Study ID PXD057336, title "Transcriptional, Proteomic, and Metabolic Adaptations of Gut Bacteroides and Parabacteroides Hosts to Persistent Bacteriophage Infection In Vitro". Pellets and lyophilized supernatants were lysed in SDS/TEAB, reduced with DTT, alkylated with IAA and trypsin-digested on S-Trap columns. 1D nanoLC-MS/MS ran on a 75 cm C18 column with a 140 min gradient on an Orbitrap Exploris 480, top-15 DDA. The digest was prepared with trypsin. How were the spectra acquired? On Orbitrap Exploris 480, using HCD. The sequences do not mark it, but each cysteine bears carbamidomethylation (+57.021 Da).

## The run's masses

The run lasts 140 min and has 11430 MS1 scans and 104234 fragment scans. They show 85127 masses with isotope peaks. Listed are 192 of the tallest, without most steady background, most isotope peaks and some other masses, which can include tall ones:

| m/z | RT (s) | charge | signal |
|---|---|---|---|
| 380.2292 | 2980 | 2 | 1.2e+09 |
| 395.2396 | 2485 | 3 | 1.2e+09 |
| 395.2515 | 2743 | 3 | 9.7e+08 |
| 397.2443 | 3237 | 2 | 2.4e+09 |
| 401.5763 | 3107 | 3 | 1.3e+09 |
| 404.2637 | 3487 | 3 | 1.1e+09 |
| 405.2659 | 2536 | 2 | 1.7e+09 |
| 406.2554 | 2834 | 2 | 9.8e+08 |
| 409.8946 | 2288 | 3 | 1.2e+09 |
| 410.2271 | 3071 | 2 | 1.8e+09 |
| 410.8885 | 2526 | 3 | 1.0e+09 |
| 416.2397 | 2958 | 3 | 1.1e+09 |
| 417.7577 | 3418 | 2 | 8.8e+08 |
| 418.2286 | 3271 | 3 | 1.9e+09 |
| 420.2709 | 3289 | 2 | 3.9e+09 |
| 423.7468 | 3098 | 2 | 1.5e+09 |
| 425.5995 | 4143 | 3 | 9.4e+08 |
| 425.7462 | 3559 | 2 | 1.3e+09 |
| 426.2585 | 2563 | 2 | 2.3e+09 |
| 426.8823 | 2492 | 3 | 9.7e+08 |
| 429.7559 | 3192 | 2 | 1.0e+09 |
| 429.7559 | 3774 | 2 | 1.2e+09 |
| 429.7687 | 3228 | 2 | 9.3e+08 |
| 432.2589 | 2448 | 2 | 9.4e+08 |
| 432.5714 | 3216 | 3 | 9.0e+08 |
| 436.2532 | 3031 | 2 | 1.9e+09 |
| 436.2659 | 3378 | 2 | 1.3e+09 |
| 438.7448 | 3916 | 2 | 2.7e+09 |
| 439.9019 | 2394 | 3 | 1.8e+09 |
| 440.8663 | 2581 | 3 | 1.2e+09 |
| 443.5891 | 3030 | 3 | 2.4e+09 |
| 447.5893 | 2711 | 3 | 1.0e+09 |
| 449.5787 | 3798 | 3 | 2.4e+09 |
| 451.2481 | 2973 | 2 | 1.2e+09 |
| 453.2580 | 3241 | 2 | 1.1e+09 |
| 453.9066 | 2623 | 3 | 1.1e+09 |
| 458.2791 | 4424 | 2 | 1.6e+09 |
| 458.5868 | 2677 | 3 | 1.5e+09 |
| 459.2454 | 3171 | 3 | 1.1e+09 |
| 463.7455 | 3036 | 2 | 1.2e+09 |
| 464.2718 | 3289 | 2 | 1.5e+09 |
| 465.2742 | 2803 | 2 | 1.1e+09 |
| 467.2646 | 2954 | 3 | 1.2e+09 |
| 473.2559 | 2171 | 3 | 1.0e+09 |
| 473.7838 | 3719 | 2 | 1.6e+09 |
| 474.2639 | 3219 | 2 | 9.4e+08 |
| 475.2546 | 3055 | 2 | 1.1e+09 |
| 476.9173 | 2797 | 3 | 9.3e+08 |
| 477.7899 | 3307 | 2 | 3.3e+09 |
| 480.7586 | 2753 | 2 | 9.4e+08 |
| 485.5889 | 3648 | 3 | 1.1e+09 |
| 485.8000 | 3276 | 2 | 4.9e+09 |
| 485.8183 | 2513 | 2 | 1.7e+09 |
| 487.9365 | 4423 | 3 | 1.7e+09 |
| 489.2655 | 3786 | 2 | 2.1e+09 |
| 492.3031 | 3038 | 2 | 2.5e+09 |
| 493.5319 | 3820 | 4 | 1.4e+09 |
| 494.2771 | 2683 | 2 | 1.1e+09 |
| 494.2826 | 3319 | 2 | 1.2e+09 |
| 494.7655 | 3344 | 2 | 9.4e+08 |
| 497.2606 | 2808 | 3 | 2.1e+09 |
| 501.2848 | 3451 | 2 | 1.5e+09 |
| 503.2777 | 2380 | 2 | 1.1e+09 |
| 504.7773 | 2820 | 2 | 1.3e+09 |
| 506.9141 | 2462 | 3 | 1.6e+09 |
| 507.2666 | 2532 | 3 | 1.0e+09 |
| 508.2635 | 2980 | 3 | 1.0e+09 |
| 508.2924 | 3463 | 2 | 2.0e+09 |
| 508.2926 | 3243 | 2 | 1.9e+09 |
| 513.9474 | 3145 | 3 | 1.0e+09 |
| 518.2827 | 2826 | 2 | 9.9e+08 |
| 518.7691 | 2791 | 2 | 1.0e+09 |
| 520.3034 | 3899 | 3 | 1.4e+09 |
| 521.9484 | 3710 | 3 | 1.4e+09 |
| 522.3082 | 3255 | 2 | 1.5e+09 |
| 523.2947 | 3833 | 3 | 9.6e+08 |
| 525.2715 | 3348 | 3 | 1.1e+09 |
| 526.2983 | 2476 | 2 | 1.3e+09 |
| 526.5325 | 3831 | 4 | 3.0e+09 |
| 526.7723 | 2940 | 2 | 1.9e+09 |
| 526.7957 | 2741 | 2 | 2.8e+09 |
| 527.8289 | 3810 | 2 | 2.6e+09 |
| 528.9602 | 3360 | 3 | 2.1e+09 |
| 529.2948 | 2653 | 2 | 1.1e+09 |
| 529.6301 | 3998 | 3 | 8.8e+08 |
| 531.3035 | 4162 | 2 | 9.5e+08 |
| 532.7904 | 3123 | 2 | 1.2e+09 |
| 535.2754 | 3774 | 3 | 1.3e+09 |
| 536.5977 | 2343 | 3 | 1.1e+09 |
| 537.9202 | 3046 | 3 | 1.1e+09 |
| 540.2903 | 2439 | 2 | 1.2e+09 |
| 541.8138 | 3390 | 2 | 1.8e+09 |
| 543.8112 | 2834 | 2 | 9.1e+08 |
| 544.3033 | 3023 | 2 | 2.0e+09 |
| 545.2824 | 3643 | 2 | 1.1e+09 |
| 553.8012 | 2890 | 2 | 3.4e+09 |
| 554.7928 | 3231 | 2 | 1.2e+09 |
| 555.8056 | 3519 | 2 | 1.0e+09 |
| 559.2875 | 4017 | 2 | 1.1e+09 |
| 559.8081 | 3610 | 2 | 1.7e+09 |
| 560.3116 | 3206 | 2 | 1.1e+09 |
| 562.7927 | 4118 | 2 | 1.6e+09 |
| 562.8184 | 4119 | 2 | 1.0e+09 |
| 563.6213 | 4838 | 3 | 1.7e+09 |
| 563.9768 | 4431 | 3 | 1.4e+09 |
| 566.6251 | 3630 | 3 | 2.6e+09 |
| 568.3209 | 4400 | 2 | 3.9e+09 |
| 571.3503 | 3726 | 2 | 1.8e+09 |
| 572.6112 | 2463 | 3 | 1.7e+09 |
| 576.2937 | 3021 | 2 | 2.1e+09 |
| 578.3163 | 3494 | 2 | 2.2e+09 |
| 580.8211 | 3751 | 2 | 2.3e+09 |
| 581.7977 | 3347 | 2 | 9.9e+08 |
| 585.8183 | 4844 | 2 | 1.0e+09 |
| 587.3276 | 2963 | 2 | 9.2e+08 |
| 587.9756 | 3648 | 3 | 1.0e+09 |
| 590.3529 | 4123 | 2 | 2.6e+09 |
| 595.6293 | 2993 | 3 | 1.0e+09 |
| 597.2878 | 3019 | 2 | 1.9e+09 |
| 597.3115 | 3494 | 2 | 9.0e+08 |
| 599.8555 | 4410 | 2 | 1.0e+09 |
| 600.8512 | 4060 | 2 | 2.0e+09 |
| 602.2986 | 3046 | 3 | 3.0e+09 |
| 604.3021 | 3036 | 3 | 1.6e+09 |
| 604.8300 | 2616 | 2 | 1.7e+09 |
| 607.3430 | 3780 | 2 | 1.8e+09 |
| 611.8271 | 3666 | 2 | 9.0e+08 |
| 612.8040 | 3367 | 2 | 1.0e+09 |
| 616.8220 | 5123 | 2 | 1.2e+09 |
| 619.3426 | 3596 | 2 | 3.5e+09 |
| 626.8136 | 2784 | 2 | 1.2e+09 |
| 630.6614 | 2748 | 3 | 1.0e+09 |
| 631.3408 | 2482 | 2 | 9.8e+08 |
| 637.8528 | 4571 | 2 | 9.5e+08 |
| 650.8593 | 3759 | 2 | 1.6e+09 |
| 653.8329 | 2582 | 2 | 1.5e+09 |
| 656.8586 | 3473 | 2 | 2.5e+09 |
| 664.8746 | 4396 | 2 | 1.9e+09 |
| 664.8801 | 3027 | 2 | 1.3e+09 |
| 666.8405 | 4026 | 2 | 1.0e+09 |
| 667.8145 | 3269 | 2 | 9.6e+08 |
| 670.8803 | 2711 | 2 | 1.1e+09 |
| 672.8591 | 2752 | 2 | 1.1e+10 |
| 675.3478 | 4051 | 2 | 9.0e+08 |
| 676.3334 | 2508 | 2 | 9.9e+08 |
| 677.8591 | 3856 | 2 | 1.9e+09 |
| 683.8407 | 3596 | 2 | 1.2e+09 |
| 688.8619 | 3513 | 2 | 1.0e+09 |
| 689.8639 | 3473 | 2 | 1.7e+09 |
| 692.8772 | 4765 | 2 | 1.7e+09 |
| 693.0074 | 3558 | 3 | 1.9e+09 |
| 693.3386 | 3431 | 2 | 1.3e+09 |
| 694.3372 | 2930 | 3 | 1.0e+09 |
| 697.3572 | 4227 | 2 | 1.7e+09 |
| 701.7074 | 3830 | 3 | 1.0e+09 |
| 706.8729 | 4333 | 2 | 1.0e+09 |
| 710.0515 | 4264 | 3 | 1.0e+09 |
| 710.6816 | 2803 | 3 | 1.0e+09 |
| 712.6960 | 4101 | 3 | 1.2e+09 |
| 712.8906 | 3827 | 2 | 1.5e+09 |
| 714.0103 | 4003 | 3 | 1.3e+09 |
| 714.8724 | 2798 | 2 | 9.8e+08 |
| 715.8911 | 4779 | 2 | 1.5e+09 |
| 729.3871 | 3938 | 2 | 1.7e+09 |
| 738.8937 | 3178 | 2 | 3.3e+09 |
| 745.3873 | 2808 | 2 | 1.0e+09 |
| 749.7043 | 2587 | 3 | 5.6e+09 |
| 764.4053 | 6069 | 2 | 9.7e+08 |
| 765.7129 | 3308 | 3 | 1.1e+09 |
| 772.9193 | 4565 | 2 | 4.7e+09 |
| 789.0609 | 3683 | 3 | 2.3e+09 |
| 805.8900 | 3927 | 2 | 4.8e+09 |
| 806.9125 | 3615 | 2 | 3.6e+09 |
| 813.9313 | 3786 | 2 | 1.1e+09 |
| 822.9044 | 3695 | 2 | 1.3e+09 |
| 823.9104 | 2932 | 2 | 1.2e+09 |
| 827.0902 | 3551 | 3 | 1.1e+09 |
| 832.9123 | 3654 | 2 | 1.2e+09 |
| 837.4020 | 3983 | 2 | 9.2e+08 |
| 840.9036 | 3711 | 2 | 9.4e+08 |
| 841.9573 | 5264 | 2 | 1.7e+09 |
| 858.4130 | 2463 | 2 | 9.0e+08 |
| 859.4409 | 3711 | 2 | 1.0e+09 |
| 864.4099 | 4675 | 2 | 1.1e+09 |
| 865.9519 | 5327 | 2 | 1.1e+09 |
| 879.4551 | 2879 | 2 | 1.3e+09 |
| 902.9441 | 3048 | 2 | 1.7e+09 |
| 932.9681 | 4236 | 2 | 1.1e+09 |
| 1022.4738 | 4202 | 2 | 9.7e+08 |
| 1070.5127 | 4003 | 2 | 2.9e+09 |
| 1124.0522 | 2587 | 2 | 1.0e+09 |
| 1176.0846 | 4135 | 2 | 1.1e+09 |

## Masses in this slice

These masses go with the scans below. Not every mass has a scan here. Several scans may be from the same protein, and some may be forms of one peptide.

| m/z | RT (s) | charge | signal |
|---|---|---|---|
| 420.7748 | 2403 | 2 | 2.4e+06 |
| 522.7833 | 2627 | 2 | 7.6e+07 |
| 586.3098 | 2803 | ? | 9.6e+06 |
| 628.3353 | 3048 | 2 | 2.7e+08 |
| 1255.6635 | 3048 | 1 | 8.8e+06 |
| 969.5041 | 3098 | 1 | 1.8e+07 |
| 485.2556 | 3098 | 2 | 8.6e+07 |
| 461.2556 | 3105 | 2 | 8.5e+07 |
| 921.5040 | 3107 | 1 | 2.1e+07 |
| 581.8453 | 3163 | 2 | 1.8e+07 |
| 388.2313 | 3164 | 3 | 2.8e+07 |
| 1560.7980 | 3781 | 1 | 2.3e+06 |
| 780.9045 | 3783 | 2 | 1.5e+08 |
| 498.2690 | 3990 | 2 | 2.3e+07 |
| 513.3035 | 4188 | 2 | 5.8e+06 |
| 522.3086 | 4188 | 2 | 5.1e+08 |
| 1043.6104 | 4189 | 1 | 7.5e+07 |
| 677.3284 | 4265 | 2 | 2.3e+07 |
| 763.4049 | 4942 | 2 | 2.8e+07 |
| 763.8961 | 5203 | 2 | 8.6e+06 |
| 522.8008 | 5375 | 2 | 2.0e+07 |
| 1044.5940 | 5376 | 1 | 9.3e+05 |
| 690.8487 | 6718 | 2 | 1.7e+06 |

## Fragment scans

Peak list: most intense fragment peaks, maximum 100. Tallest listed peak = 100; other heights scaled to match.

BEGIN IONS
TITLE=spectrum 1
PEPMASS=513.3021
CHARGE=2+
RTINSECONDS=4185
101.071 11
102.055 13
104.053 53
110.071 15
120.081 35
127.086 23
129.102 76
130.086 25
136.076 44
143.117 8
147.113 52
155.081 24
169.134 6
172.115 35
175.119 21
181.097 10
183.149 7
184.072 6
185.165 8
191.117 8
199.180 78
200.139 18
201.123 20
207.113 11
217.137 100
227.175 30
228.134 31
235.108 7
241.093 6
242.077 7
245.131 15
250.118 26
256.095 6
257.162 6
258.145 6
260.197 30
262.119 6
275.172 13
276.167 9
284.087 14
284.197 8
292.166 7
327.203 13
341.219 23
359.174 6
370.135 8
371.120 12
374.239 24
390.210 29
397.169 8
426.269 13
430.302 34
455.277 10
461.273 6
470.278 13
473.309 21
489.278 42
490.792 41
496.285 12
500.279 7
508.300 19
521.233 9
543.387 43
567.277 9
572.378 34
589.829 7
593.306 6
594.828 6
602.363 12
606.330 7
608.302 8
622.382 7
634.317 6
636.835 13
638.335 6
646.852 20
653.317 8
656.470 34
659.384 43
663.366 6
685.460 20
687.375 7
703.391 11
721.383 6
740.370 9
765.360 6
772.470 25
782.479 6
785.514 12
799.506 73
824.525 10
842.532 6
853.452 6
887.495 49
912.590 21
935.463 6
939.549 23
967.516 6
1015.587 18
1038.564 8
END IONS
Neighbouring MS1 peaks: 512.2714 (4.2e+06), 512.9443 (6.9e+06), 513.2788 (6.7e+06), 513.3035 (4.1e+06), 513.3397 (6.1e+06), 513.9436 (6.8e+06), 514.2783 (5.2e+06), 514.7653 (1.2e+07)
Potential peptides:
1) NS(-h2o)GEILGIIK	very weak
Peak annotations: 102.055 is imm E, 129.102 is y1-H2O, 130.086 is y1-NH3, 147.113 is y1, 184.072 is b2, 241.093 is b3, 260.197 is y2, 370.135 is b4, 430.302 is y4, 543.387 is y5, 656.470 is y6, 785.514 is y7, 824.525 is y8-H2O, 842.532 is y8

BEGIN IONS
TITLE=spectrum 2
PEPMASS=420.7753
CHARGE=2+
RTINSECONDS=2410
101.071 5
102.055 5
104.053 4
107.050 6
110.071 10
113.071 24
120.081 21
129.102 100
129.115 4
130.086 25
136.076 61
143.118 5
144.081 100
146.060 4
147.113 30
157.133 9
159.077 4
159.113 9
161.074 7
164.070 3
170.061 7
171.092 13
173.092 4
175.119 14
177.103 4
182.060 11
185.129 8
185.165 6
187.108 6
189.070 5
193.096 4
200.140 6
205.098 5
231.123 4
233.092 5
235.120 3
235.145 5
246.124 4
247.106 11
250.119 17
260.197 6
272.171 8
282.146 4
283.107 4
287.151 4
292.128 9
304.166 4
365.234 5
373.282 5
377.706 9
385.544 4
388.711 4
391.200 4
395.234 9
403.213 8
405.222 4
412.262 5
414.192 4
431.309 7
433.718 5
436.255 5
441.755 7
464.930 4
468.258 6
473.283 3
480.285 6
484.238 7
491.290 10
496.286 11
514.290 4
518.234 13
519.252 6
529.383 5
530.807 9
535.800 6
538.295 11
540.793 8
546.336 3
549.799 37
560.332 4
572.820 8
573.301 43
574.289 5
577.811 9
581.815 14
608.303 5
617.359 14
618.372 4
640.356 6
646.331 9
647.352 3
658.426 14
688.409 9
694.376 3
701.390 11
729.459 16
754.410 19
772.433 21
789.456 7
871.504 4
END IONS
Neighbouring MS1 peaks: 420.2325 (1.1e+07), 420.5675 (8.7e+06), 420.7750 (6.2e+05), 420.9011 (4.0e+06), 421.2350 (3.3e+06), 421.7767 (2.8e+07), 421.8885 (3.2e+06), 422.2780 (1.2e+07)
Potential peptides: no confident match

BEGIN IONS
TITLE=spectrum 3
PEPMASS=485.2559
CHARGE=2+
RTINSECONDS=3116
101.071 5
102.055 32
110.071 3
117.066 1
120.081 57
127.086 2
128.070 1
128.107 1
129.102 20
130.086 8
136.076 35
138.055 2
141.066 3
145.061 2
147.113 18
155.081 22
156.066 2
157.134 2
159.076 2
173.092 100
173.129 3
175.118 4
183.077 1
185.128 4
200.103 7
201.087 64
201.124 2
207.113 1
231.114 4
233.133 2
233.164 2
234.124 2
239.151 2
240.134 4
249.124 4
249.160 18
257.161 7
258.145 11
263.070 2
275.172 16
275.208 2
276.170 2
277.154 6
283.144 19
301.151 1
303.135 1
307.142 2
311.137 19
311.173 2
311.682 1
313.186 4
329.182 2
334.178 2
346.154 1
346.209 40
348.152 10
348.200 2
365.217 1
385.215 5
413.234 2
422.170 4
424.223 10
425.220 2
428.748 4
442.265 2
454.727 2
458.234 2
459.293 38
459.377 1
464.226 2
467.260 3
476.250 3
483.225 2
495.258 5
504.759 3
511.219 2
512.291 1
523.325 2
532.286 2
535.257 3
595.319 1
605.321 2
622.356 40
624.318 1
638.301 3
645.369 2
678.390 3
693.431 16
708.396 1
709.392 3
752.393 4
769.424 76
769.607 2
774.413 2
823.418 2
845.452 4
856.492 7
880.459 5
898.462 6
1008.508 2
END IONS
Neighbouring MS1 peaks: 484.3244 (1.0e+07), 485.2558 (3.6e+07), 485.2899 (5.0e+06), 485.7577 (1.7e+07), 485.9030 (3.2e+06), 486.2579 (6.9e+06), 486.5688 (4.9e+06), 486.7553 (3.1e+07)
Potential peptides:
1) AEFYIAQK	very strong
Peak annotations: 101.071 is imm Q, 102.055 is imm E, 120.081 is imm F, 129.102 is y1-H2O, 130.086 is y1-NH3, 136.076 is imm Y, 147.113 is y1, 157.134 is int(IA-CO), 173.092 is a2, 183.077 is b2-H2O, 185.128 is int(IA), 200.103 is int(AQ), 201.087 is b2, 249.160 is int(YI-CO), 257.161 is y2-H2O, 258.145 is y2-NH3, 275.172 is y2, 277.154 is int(YI), 283.144 is int(FY-CO), 311.137 is int(FY), 311.682 is y5²⁺, 313.186 is int(IAQ), 329.182 is y3-NH3, 346.209 is y3, 348.152 is b3, 385.215 is y6²⁺, 424.223 is int(FYI), 442.265 is y4-NH3, 459.293 is y4, 476.250 is parent-H2O²⁺, 483.225 is a4, 495.258 is int(FYIA), 511.219 is b4, 622.356 is y5, 752.393 is y6-NH3, 769.424 is y6, 880.459 is y7-H2O, 898.462 is y7
Likely co-fragmented peptide: ADM(ox)LYAEIDRNK [z=3] - 532.286 is y4, 645.369 is y5, 774.413 is y6, 845.452 is y7, 1008.508 is y8

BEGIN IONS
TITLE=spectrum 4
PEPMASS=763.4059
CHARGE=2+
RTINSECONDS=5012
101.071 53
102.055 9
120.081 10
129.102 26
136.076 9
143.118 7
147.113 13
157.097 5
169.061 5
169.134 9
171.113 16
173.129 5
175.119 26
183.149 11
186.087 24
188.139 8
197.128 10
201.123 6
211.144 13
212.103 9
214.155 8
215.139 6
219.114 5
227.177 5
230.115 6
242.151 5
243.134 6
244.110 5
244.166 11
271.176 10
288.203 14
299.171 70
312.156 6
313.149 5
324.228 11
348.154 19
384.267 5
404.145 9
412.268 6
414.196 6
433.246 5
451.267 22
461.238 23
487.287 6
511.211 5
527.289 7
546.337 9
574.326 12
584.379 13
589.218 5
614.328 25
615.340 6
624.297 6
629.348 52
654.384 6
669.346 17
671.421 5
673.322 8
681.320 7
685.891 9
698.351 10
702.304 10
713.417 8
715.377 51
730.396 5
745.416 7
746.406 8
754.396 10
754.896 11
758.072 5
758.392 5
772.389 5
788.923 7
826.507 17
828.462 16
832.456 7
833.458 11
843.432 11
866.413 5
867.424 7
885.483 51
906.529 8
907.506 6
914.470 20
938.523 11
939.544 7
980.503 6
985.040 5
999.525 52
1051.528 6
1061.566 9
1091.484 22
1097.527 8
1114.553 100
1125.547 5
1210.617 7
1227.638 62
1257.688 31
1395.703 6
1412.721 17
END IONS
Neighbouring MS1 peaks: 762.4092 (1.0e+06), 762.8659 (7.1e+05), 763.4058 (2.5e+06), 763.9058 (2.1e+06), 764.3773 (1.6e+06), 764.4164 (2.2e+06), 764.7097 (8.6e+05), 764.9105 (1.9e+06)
Potential peptides:
1) IGQLDNGLTYYIR	very strong
Peak annotations: 101.071 is imm Q, 136.076 is imm Y, 143.118 is a2, 171.113 is b2, 175.119 is y1, 186.087 is int(GQ), 197.128 is int(LT-H2O), 214.155 is int(QL-CO), 215.139 is int(LT), 242.151 is int(QL), 271.176 is a3, 288.203 is y2, 299.171 is b3, 414.196 is int(GQLD), 451.267 is y3, 614.328 is y4, 624.297 is b6-NH3, 669.346 is y11-H2O²⁺, 681.320 is b7-NH3, 698.351 is b7, 715.377 is y5, 754.396 is parent-H2O²⁺, 754.896 is parent-NH3²⁺, 828.462 is y6, 885.483 is y7, 999.525 is y8, 1097.527 is y9-NH3, 1114.553 is y9, 1210.617 is y10-NH3, 1227.638 is y10, 1395.703 is y12-NH3, 1412.721 is y12

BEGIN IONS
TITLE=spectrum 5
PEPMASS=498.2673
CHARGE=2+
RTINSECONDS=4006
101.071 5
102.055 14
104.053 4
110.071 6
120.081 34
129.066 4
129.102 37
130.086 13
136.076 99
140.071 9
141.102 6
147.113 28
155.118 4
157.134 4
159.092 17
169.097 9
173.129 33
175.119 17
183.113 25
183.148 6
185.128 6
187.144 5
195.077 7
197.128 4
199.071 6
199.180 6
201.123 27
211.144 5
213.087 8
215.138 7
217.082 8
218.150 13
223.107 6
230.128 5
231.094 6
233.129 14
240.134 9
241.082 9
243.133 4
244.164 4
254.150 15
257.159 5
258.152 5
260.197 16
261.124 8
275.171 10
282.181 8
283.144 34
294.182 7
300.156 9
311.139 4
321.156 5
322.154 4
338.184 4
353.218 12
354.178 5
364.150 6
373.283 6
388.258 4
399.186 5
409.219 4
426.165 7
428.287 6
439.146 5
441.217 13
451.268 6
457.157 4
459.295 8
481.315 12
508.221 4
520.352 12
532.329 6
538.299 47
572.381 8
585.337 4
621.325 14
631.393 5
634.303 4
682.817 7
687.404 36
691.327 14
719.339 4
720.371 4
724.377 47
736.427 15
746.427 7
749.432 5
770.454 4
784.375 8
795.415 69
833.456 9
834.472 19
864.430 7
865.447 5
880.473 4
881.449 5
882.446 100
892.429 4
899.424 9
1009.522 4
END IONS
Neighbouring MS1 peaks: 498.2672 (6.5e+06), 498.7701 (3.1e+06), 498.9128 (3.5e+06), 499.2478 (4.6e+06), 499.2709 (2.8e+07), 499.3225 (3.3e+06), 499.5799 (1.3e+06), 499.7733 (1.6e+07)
Potential peptides:
1) ISAWSIYR	very strong
Peak annotations: 136.076 is imm Y, 159.092 is imm W, 173.129 is a2, 175.119 is y1, 183.113 is b2-H2O, 201.123 is b2, 244.164 is a3, 254.150 is b3-H2O, 321.156 is y2-NH3, 338.184 is y2, 354.178 is y5-NH3²⁺, 451.268 is y3, 538.299 is y4, 724.377 is y5, 795.415 is y6, 864.430 is y7-H2O, 882.446 is y7

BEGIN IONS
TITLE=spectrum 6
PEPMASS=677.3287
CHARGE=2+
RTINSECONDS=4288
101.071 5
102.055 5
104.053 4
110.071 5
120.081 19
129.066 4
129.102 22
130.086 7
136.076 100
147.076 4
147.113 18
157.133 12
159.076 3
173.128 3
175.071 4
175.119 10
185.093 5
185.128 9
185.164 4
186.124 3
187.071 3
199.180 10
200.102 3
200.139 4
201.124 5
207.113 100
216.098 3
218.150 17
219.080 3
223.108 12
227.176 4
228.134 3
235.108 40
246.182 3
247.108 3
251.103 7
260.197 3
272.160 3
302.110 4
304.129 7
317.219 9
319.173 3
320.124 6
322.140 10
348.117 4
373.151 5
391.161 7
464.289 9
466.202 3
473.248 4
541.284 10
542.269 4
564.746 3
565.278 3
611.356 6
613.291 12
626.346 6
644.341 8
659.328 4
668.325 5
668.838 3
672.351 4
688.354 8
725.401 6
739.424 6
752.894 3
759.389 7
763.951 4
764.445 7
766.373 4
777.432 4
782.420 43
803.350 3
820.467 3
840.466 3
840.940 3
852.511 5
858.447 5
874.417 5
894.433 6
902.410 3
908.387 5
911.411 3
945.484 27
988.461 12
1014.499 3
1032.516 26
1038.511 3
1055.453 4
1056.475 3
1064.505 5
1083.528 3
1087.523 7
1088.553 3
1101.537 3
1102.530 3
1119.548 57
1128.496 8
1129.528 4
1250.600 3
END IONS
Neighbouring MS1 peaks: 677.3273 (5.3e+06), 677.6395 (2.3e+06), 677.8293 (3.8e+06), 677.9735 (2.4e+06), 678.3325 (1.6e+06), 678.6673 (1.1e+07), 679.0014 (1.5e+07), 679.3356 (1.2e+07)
Potential peptides:
1) AYSSYGNFFVAK	very strong
Peak annotations: 120.081 is imm F, 129.102 is y1-H2O, 130.086 is y1-NH3, 136.076 is imm Y, 147.076 is int(SS-CO), 147.113 is y1, 175.071 is int(SS), 200.139 is y2-H2O, 201.124 is y2-NH3, 207.113 is a2, 218.150 is y2, 223.108 is int(YS-CO), 235.108 is b2, 251.103 is int(YS), 304.129 is b3-H2O, 317.219 is y3, 322.140 is b3, 391.161 is b4-H2O, 464.289 is y4, 473.248 is y8²⁺, 611.356 is y5, 668.325 is parent-H2O²⁺, 725.401 is y6, 782.420 is y7, 945.484 is y8, 1014.499 is y9-H2O, 1032.516 is y9, 1101.537 is y10-H2O, 1102.530 is y10-NH3, 1119.548 is y10
Likely co-fragmented peptide: LASYADCYVNDAFGTAHR [z=3] - 175.119 is y1, 185.128 is b2, 272.160 is b3, 541.284 is y5, 688.354 is y6, 759.389 is y7, 874.417 is y8, 988.461 is y9, 1087.523 is y10, 1250.600 is y11

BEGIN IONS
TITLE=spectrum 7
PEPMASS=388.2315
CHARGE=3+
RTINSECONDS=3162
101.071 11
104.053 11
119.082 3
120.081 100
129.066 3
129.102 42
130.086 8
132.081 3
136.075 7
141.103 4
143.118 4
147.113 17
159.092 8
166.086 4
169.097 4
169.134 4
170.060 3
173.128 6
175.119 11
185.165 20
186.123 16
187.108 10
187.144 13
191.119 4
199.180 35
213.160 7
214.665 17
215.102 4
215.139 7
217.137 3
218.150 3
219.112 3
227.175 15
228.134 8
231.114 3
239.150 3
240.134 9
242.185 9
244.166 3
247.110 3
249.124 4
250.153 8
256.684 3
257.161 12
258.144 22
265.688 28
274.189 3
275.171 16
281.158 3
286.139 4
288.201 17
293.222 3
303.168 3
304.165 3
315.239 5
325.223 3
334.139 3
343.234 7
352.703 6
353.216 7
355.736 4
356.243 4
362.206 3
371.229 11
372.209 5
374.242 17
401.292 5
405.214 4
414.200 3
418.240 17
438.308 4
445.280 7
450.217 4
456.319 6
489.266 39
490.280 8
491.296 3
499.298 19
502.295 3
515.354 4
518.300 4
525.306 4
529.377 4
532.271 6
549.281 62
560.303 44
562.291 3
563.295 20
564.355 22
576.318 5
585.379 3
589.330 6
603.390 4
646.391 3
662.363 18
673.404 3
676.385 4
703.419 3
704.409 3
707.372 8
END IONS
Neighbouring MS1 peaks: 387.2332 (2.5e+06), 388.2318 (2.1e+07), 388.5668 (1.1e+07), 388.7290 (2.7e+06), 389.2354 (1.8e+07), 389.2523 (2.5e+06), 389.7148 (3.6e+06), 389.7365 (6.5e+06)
Potential peptides:
1) LKTIFADVQK	very strong
Peak annotations: 101.071 is imm Q, 120.081 is imm F, 129.102 is y1-H2O, 130.086 is y1-NH3, 147.113 is y1, 242.185 is b2, 257.161 is y2-H2O, 258.144 is y2-NH3, 275.171 is y2, 286.139 is int(ADV), 315.239 is a3, 325.223 is b3-H2O, 334.139 is int(FAD), 343.234 is b3, 362.206 is int(TIF), 374.242 is y3, 414.200 is int(ADVQ), 438.308 is b4-H2O, 456.319 is b4, 489.266 is y4, 525.306 is y9²⁺, 560.303 is y5, 585.379 is b5-H2O, 603.390 is b5, 707.372 is y6

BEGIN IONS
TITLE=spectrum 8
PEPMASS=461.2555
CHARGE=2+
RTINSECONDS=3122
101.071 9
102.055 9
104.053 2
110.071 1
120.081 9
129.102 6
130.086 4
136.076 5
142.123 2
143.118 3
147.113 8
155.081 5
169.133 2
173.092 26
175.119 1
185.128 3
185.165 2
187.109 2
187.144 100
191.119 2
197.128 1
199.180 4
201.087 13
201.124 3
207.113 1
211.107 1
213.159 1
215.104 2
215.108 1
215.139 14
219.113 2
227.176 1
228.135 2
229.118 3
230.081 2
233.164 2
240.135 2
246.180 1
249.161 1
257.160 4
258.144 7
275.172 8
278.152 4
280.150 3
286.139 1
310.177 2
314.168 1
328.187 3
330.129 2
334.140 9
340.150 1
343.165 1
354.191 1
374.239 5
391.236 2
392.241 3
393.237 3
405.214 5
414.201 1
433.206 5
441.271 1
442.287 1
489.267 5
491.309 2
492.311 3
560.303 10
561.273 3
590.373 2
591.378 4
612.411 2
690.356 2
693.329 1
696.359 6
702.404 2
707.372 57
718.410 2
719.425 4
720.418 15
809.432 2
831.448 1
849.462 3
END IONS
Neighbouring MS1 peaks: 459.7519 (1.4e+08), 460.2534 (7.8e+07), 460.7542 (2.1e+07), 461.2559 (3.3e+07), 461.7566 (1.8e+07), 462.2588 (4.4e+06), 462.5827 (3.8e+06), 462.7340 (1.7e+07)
Compared with scan 7, this peptide measures about 241.18 Da lighter. Recurring here: that scan's y1, y2, y3, y4, y5 and y6. Shifted by that mass: scan 7's b4 to 215.139 (b2 here).
Potential peptides:
1) TIFADVQK	very strong
Peak annotations: 101.071 is imm Q, 120.081 is imm F, 129.102 is y1-H2O, 130.086 is y1-NH3, 147.113 is y1, 187.109 is int(DV-CO), 187.144 is a2, 191.119 is int(FA-CO), 197.128 is b2-H2O, 215.104 is int(DV), 215.139 is b2, 219.113 is int(FA), 228.135 is int(VQ), 257.160 is y2-H2O, 258.144 is y2-NH3, 275.172 is y2, 286.139 is int(ADV), 334.140 is int(FAD), 354.191 is y6²⁺, 374.239 is y3, 414.201 is int(ADVQ), 433.206 is int(FADV), 489.267 is y4, 560.303 is y5, 707.372 is y6

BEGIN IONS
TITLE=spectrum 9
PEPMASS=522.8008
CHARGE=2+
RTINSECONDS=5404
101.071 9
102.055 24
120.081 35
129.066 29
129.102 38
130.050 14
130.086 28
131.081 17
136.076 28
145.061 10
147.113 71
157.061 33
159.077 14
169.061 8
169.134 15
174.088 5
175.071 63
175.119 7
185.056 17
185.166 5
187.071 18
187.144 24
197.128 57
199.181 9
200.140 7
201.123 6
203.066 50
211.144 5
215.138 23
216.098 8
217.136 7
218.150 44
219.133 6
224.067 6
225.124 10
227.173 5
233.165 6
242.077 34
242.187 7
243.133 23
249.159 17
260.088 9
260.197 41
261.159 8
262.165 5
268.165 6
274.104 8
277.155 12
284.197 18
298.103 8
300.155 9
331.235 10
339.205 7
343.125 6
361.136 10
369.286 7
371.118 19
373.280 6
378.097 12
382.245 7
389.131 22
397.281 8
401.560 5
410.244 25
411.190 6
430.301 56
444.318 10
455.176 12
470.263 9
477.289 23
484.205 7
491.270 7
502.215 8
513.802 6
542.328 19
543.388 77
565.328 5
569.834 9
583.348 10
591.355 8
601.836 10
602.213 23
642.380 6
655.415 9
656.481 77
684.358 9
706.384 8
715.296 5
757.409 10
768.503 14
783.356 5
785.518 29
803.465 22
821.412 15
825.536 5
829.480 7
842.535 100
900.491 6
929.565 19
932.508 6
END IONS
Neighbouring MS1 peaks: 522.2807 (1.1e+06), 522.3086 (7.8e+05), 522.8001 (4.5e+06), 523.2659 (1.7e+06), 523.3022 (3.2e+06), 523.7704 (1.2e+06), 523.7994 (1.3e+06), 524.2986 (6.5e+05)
Potential peptides:
1) N(deam)SGEILGIIK	very strong
Peak annotations: 102.055 is imm E, 129.102 is y1-H2O, 130.086 is y1-NH3, 145.061 is int(SG), 147.113 is y1, 159.077 is int(GE-CO), 169.061 is int(GE-H2O), 175.071 is a2, 185.056 is b2-H2O, 187.071 is int(GE), 199.181 is int(IL-CO), 203.066 is b2, 215.138 is int(EI-CO), 225.124 is int(EI-H2O), 227.173 is int(IL), 242.077 is b3-H2O, 242.187 is y2-H2O, 243.133 is int(EI), 260.088 is b3, 260.197 is y2, 274.104 is int(SGE), 284.197 is int(ILG), 300.155 is int(GEI), 361.136 is a4, 371.118 is b4-H2O, 373.280 is y3, 389.131 is b4, 397.281 is int(ILGI), 430.301 is y4, 484.205 is b5-H2O, 502.215 is b5, 543.388 is y5, 785.518 is y7, 842.535 is y8, 929.565 is y9

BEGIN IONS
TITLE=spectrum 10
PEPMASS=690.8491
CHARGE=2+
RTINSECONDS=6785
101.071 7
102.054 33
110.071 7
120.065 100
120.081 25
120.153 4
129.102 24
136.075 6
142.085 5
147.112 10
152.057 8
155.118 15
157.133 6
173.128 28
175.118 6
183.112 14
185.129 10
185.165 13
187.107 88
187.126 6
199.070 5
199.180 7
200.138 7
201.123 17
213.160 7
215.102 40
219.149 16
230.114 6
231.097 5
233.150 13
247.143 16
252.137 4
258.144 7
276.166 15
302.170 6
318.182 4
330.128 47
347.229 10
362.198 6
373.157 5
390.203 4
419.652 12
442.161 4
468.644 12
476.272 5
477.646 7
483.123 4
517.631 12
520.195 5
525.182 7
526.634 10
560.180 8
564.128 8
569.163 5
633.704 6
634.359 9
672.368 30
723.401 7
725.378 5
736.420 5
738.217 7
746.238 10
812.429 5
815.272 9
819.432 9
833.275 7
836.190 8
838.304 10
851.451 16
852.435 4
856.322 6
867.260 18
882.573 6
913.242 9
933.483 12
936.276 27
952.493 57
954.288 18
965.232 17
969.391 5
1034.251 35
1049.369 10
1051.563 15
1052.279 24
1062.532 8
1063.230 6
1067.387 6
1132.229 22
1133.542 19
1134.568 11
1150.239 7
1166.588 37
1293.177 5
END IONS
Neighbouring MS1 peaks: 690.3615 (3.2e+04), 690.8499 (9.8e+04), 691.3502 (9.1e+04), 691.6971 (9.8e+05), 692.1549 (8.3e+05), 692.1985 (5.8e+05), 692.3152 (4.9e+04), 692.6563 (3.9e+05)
Potential peptides:
1) DVDVTDFIESLK	very strong
Peak annotations: 102.054 is imm E, 120.081 is imm F, 129.102 is y1-H2O, 147.112 is y1, 187.107 is a2, 215.102 is b2, 330.128 is b3, 347.229 is y3, 390.203 is int(FIE), 476.272 is y4, 736.420 is y6, 851.451 is y7, 952.493 is y8, 1051.563 is y9, 1166.588 is y10

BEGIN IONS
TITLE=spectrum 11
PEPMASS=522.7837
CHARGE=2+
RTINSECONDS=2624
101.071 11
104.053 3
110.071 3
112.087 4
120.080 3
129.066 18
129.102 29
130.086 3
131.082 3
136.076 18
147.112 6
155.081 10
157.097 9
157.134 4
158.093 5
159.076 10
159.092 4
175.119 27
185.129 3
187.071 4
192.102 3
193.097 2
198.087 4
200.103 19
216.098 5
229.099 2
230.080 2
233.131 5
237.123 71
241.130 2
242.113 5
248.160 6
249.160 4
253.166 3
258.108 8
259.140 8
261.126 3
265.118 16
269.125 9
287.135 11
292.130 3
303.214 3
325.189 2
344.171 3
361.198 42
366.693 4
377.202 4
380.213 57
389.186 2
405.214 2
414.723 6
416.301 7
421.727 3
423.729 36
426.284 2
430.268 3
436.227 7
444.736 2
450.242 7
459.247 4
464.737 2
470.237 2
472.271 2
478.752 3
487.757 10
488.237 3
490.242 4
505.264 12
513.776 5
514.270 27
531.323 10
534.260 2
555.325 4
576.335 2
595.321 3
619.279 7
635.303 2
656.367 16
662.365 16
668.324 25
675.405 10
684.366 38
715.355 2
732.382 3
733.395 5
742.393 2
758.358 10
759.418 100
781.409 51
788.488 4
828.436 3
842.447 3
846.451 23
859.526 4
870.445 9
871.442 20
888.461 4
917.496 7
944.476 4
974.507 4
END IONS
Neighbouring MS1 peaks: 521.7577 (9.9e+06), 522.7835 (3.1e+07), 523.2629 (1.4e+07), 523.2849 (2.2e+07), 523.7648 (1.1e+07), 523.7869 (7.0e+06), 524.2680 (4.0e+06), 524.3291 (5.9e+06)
Potential peptides:
1) GVIREEWR	very strong
Peak annotations: 112.087 is imm R-NH3, 129.102 is a2, 157.097 is b2, 158.093 is y1-NH3, 159.092 is imm W, 175.119 is y1, 344.171 is y2-NH3, 361.198 is y2, 426.284 is b4, 436.227 is y6-NH3²⁺, 444.736 is y6²⁺, 490.242 is y3, 513.776 is parent-H2O²⁺, 514.270 is parent-NH3²⁺, 555.325 is b5, 619.279 is y4, 656.367 is a6, 684.366 is b6, 758.358 is y5-NH3, 842.447 is a7, 870.445 is b7, 871.442 is y6-NH3, 888.461 is y6
Likely co-fragmented peptide: TYLYQETK [z=2] - 147.112 is y1, 248.160 is y2, 265.118 is b2, 377.202 is y3, 505.264 is y4, 668.324 is y5, 781.409 is y6, 944.476 is y7

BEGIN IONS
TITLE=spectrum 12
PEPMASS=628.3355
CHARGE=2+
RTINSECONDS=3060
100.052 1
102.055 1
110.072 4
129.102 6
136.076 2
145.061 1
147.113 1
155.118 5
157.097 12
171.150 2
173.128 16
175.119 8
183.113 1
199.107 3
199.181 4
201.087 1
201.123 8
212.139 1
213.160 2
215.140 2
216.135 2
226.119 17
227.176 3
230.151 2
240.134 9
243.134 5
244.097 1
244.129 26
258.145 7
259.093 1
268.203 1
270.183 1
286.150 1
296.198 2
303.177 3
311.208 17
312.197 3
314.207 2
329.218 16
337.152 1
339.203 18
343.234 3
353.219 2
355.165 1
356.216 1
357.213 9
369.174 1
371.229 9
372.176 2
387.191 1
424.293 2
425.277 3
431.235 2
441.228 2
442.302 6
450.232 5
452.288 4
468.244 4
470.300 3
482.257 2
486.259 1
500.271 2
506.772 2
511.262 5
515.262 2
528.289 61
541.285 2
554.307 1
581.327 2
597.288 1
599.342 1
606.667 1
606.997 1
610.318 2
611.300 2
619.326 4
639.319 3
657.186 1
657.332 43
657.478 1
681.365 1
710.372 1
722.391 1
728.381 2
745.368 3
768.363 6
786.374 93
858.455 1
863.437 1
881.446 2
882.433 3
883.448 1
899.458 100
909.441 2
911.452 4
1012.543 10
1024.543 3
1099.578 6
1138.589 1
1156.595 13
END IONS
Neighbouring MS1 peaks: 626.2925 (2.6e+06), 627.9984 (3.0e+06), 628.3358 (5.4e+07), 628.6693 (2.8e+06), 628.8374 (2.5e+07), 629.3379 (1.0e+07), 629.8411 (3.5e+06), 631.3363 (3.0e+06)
Potential peptides:
1) VGSILEEPQQR	very strong
Peak annotations: 102.055 is imm E, 129.102 is a2, 145.061 is int(GS), 157.097 is b2, 173.128 is int(SI-CO), 175.119 is y1, 183.113 is int(SI-H2O), 199.181 is int(IL-CO), 201.123 is int(SI), 215.140 is int(LE-CO), 216.135 is a3, 226.119 is b3-H2O, 227.176 is int(IL), 240.134 is int(GSI-H2O), 243.134 is int(LE), 244.129 is b3, 258.145 is int(GSI), 259.093 is int(EE), 286.150 is y2-NH3, 296.198 is int(SIL-H2O), 303.177 is y2, 314.207 is int(SIL), 329.218 is a4, 339.203 is b4-H2O, 356.216 is int(ILE), 357.213 is b4, 371.229 is int(GSIL), 372.176 is int(LEE), 431.235 is y3, 441.228 is y7-H2O²⁺, 442.302 is a5, 450.232 is y7²⁺, 452.288 is b5-H2O, 470.300 is b5, 506.772 is y8²⁺, 511.262 is y4-NH3, 528.289 is y4, 541.285 is y9-H2O²⁺, 581.327 is b6-H2O, 599.342 is b6, 619.326 is parent-H2O²⁺, 639.319 is y5-H2O, 657.332 is y5, 710.372 is b7-H2O, 728.381 is b7, 768.363 is y6-H2O, 786.374 is y6, 881.446 is y7-H2O, 882.433 is y7-NH3, 899.458 is y7, 1012.543 is y8, 1099.578 is y9, 1138.589 is y10-H2O, 1156.595 is y10

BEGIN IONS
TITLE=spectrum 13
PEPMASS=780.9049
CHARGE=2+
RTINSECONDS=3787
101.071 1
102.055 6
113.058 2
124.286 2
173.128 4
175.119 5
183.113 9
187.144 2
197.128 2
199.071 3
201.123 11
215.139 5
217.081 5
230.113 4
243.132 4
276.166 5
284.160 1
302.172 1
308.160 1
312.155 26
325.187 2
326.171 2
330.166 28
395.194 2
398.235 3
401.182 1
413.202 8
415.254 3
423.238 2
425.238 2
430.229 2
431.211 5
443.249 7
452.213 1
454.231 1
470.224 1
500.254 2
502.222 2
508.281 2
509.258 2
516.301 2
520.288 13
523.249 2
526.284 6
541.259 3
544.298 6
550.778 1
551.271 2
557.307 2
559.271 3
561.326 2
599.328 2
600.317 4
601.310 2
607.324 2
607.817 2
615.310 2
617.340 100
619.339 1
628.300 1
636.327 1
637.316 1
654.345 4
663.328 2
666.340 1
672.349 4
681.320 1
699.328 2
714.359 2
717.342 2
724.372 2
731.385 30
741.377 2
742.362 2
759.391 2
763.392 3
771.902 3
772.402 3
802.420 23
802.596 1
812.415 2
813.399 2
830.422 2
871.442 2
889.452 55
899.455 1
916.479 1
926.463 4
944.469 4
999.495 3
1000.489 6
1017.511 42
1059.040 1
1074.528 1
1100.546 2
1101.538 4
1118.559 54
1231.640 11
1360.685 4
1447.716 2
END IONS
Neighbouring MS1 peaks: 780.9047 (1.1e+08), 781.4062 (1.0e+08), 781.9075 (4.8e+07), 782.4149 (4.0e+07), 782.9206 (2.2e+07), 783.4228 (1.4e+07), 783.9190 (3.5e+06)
Potential peptides:
1) LSELTQSANPPFTR	very strong
Peak annotations: 101.071 is imm Q, 102.055 is imm E, 173.128 is a2, 175.119 is y1, 183.113 is b2-H2O, 187.144 is int(LT-CO), 197.128 is int(LT-H2O), 199.071 is int(SE-H2O), 201.123 is b2, 215.139 is int(LT), 217.081 is int(SE), 230.113 is int(TQ), 243.132 is int(EL), 276.166 is y2, 302.172 is a3, 312.155 is b3-H2O, 330.166 is b3, 415.254 is a4, 423.238 is y3, 425.238 is b4-H2O, 430.229 is int(LTQS), 431.211 is int(SELT), 443.249 is b4, 500.254 is y9-H2O²⁺, 509.258 is y9²⁺, 516.301 is a5, 520.288 is y4, 526.284 is b5-H2O, 544.298 is b5, 550.778 is y10-H2O²⁺, 551.271 is y10-NH3²⁺, 599.328 is y5-H2O, 600.317 is y5-NH3, 607.324 is y11-H2O²⁺, 607.817 is y11-NH3²⁺, 617.340 is y5, 654.345 is b6-H2O, 714.359 is y6-NH3, 731.385 is y6, 741.377 is b7-H2O, 742.362 is b7-NH3, 759.391 is b7, 771.902 is parent-H2O²⁺, 772.402 is parent-H2O²⁺+i, 802.420 is y7, 812.415 is b8-H2O, 813.399 is b8-NH3, 830.422 is b8, 871.442 is y8-H2O, 889.452 is y8, 916.479 is a9, 926.463 is b9-H2O, 944.469 is b9, 999.495 is y9-H2O, 1000.489 is y9-NH3, 1017.511 is y9, 1100.546 is y10-H2O, 1101.538 is y10-NH3, 1118.559 is y10, 1231.640 is y11, 1360.685 is y12, 1447.716 is y13

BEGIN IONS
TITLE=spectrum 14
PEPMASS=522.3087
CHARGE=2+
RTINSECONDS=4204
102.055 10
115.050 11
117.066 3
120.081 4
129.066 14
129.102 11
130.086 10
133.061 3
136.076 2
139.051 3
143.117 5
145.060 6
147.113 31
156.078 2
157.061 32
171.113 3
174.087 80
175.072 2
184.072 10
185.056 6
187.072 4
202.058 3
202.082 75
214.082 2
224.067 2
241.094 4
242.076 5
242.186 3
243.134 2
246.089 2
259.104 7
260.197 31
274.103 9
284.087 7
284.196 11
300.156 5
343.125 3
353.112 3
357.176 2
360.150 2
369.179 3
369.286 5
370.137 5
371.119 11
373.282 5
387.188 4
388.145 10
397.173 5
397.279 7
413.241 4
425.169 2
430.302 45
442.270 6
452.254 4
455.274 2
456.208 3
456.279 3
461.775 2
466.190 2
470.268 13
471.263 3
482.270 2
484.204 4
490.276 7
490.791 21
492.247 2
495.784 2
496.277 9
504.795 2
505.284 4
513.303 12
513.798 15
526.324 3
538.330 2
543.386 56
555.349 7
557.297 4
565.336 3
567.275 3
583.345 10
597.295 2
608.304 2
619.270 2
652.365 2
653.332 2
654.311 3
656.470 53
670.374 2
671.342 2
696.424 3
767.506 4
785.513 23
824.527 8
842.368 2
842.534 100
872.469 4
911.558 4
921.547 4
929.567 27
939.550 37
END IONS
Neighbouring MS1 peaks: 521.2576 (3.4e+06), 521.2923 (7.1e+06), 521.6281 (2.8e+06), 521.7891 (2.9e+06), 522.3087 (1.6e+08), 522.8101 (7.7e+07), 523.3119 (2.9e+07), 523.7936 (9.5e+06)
Relative to scan 9, this peptide measures about 0.98 Da lighter. Recurring here: that scan's y1, y2, y3, y4, y5, y7, y8 and y9. Moved by the same mass: that scan's b2 to 202.082, b3 to 259.104, b4 to 388.145.
Potential peptides:
1) NSGEILGIIK	very strong
Peak annotations: 102.055 is imm E, 117.066 is int(SG-CO), 129.102 is y1-H2O, 130.086 is y1-NH3, 143.117 is int(LG-CO), 145.060 is int(SG), 147.113 is y1, 171.113 is int(LG), 174.087 is a2, 184.072 is b2-H2O, 185.056 is b2-NH3, 187.072 is int(GE), 202.082 is b2, 241.094 is b3-H2O, 242.076 is b3-NH3, 242.186 is y2-H2O, 243.134 is int(EI), 259.104 is b3, 260.197 is y2, 274.103 is int(SGE), 284.196 is int(ILG), 300.156 is int(GEI), 360.150 is a4, 370.137 is b4-H2O, 371.119 is b4-NH3, 373.282 is y3, 387.188 is int(SGEI), 388.145 is b4, 397.279 is int(ILGI), 413.241 is int(GEIL), 430.302 is y4, 456.279 is y9-H2O²⁺, 484.204 is b5-NH3, 513.303 is parent-H2O²⁺, 513.798 is parent-NH3²⁺, 543.386 is y5, 654.311 is b7-NH3, 656.470 is y6, 671.342 is b7, 767.506 is y7-H2O, 785.513 is y7, 824.527 is y8-H2O, 842.534 is y8, 911.558 is y9-H2O, 929.567 is y9

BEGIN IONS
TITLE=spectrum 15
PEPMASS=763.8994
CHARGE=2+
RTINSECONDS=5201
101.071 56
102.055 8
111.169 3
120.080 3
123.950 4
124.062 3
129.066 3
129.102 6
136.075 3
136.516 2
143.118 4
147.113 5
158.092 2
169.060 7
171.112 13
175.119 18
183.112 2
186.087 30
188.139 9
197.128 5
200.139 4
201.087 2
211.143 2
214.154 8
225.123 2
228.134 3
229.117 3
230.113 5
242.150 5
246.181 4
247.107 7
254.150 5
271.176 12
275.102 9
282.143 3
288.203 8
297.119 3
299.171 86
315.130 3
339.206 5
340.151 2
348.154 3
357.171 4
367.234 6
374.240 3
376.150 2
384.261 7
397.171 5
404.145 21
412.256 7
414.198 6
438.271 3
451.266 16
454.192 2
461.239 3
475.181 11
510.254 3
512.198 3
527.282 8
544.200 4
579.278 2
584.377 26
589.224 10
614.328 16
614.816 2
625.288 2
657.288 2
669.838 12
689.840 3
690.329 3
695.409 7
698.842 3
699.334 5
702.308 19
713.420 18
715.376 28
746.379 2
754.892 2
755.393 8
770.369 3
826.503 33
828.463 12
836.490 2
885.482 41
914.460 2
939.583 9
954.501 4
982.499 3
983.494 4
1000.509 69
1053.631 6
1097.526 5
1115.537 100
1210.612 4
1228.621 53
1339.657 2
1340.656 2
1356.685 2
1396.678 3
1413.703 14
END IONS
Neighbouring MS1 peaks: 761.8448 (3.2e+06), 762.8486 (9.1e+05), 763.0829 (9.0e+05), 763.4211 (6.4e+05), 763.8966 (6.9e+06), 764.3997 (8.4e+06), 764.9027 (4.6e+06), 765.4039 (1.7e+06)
Against scan 4, this peptide measures about 0.99 Da heavier. Shared peaks include scan 4's b3, y1, y2, y3, y4, y5, y6 and y7. Moved by the same mass: scan 4's b7 to 699.334, y8 to 1000.509, y9 to 1115.537, y10 to 1228.621, y12 to 1413.703.
Potential peptides:
1) IGQLDN(deam)GLTYYIR	very strong
Peak annotations: 101.071 is imm Q, 136.075 is imm Y, 143.118 is a2, 158.092 is y1-NH3, 171.112 is b2, 175.119 is y1, 186.087 is int(GQ), 214.154 is int(QL-CO), 229.117 is int(LD), 242.150 is int(QL), 271.176 is a3, 282.143 is b3-NH3, 288.203 is y2, 299.171 is b3, 384.261 is a4, 412.256 is b4, 414.198 is int(GQLD), 451.266 is y3, 510.254 is b5-NH3, 527.282 is b5, 614.328 is y4, 614.816 is y10²⁺, 625.288 is b6-NH3, 669.838 is y11-H2O²⁺, 698.842 is y12-NH3²⁺, 699.334 is b7, 715.376 is y5, 754.892 is parent-H2O²⁺, 828.463 is y6, 885.482 is y7, 982.499 is y8-H2O, 1000.509 is y8, 1097.526 is y9-H2O, 1115.537 is y9, 1210.612 is y10-H2O, 1228.621 is y10, 1339.657 is y11-NH3, 1340.656 is y11-NH3+i, 1356.685 is y11, 1396.678 is y12-NH3, 1413.703 is y12

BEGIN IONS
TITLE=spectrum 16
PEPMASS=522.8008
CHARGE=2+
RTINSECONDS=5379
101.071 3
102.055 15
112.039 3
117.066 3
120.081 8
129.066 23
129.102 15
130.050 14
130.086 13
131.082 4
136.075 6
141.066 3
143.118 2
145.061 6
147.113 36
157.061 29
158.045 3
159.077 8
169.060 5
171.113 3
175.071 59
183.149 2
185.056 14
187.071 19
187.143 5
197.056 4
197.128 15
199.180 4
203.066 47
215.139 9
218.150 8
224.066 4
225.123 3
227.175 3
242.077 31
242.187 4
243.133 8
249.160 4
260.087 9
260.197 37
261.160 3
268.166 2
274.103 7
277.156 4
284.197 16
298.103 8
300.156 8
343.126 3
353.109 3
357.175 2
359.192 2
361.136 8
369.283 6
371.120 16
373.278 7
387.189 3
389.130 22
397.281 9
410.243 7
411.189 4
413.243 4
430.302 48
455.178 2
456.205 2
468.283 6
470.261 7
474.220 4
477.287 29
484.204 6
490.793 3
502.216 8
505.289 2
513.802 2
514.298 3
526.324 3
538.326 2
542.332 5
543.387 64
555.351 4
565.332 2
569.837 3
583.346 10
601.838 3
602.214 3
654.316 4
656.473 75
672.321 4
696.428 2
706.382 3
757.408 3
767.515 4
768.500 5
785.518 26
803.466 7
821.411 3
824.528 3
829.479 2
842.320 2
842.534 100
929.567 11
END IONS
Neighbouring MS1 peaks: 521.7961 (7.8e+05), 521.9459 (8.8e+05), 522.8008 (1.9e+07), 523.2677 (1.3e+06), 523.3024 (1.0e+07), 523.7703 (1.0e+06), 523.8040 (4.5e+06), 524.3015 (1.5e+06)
Same precursor as scan 9 and at about the same time. Shared peaks include scan 9's y1, y2, y3, y4, y5, y7, y8 and y9.
Potential peptides:
1) N(deam)SGEILGIIK	very strong
Peak annotations: 102.055 is imm E, 117.066 is int(SG-CO), 129.102 is y1-H2O, 130.086 is y1-NH3, 143.118 is int(LG-CO), 145.061 is int(SG), 147.113 is y1, 159.077 is int(GE-CO), 169.060 is int(GE-H2O), 171.113 is int(LG), 175.071 is a2, 185.056 is b2-H2O, 187.071 is int(GE), 199.180 is int(IL-CO), 203.066 is b2, 215.139 is int(EI-CO), 225.123 is int(EI-H2O), 227.175 is int(IL), 242.077 is b3-H2O, 242.187 is y2-H2O, 243.133 is int(EI), 260.087 is b3, 260.197 is y2, 274.103 is int(SGE), 284.197 is int(ILG), 300.156 is int(GEI), 361.136 is a4, 371.120 is b4-H2O, 373.278 is y3, 387.189 is int(SGEI), 389.130 is b4, 397.281 is int(ILGI), 413.243 is int(GEIL), 430.302 is y4, 474.220 is a5, 484.204 is b5-H2O, 502.216 is b5, 543.387 is y5, 654.316 is b7-H2O, 656.473 is y6, 672.321 is b7, 785.518 is y7, 824.528 is y8-H2O, 842.534 is y8, 929.567 is y9

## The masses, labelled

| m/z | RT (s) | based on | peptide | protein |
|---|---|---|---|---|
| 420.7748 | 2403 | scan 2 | unknown | - |
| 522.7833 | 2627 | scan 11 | GVIREEWR | Insulinase family protein (A0A415N8I6) |
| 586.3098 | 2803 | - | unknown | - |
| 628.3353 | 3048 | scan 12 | VGSILEEPQQR | Insulinase family protein (A0A415N8I6) |
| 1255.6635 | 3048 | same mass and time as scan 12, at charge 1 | VGSILEEPQQR | Insulinase family protein (A0A415N8I6) |
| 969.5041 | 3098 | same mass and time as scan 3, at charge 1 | AEFYIAQK | Insulinase family protein (A0A415N8I6) |
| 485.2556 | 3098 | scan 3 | AEFYIAQK | Insulinase family protein (A0A415N8I6) |
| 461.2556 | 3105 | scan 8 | TIFADVQK | Insulinase family protein (A0A415N8I6) |
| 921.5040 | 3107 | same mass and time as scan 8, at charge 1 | TIFADVQK | Insulinase family protein (A0A415N8I6) |
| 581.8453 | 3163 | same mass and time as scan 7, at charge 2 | LKTIFADVQK | Insulinase family protein (A0A415N8I6) |
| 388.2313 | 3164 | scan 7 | LKTIFADVQK | Insulinase family protein (A0A415N8I6) |
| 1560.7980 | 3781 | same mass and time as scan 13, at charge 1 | LSELTQSANPPFTR | Insulinase family protein (A0A415N8I6) |
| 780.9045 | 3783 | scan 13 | LSELTQSANPPFTR | Insulinase family protein (A0A415N8I6) |
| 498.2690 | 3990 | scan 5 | ISAWSIYR | DUF3869 domain-containing protein (A0A3E4KQL4) |
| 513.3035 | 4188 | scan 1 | NS(-h2o)GEILGIIK (only a guess) | DUF3869 domain-containing protein (A0A3E4KQL4), if the peptide is right |
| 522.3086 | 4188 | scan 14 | NSGEILGIIK | DUF3869 domain-containing protein (A0A3E4KQL4) |
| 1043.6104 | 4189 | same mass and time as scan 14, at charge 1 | NSGEILGIIK | DUF3869 domain-containing protein (A0A3E4KQL4) |
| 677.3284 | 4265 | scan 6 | AYSSYGNFFVAK | Insulinase family protein (A0A415N8I6) |
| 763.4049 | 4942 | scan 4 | IGQLDNGLTYYIR | Insulinase family protein (A0A415N8I6) |
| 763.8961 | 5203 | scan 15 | IGQLDN(deam)GLTYYIR | Insulinase family protein (A0A415N8I6) |
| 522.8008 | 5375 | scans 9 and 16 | N(deam)SGEILGIIK | DUF3869 domain-containing protein (A0A3E4KQL4) |
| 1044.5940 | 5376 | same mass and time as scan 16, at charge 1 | N(deam)SGEILGIIK | DUF3869 domain-containing protein (A0A3E4KQL4) |
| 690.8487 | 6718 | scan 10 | DVDVTDFIESLK | DUF3869 domain-containing protein (A0A3E4KQL4) |

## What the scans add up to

- Scans 3, 4, 6, 7, 8, 11, 12, 13 and 15: 8 peptides of Insulinase family protein (DWZ95_12190, A0A415N8I6, Bacteroides intestinalis). These scans cover residues 40-52, 61-79, 170-177, 250-259 and 329-354 of its 945 residues.
- Scans 5, 9, 10, 14 and 16: 3 peptides of DUF3869 domain-containing protein (DWX27_06545, A0A3E4KQL4, Bacteroides intestinalis). These scans cover residues 201-212, 225-232 and 250-259 of its 302 residues. Scan 1 may belong here too.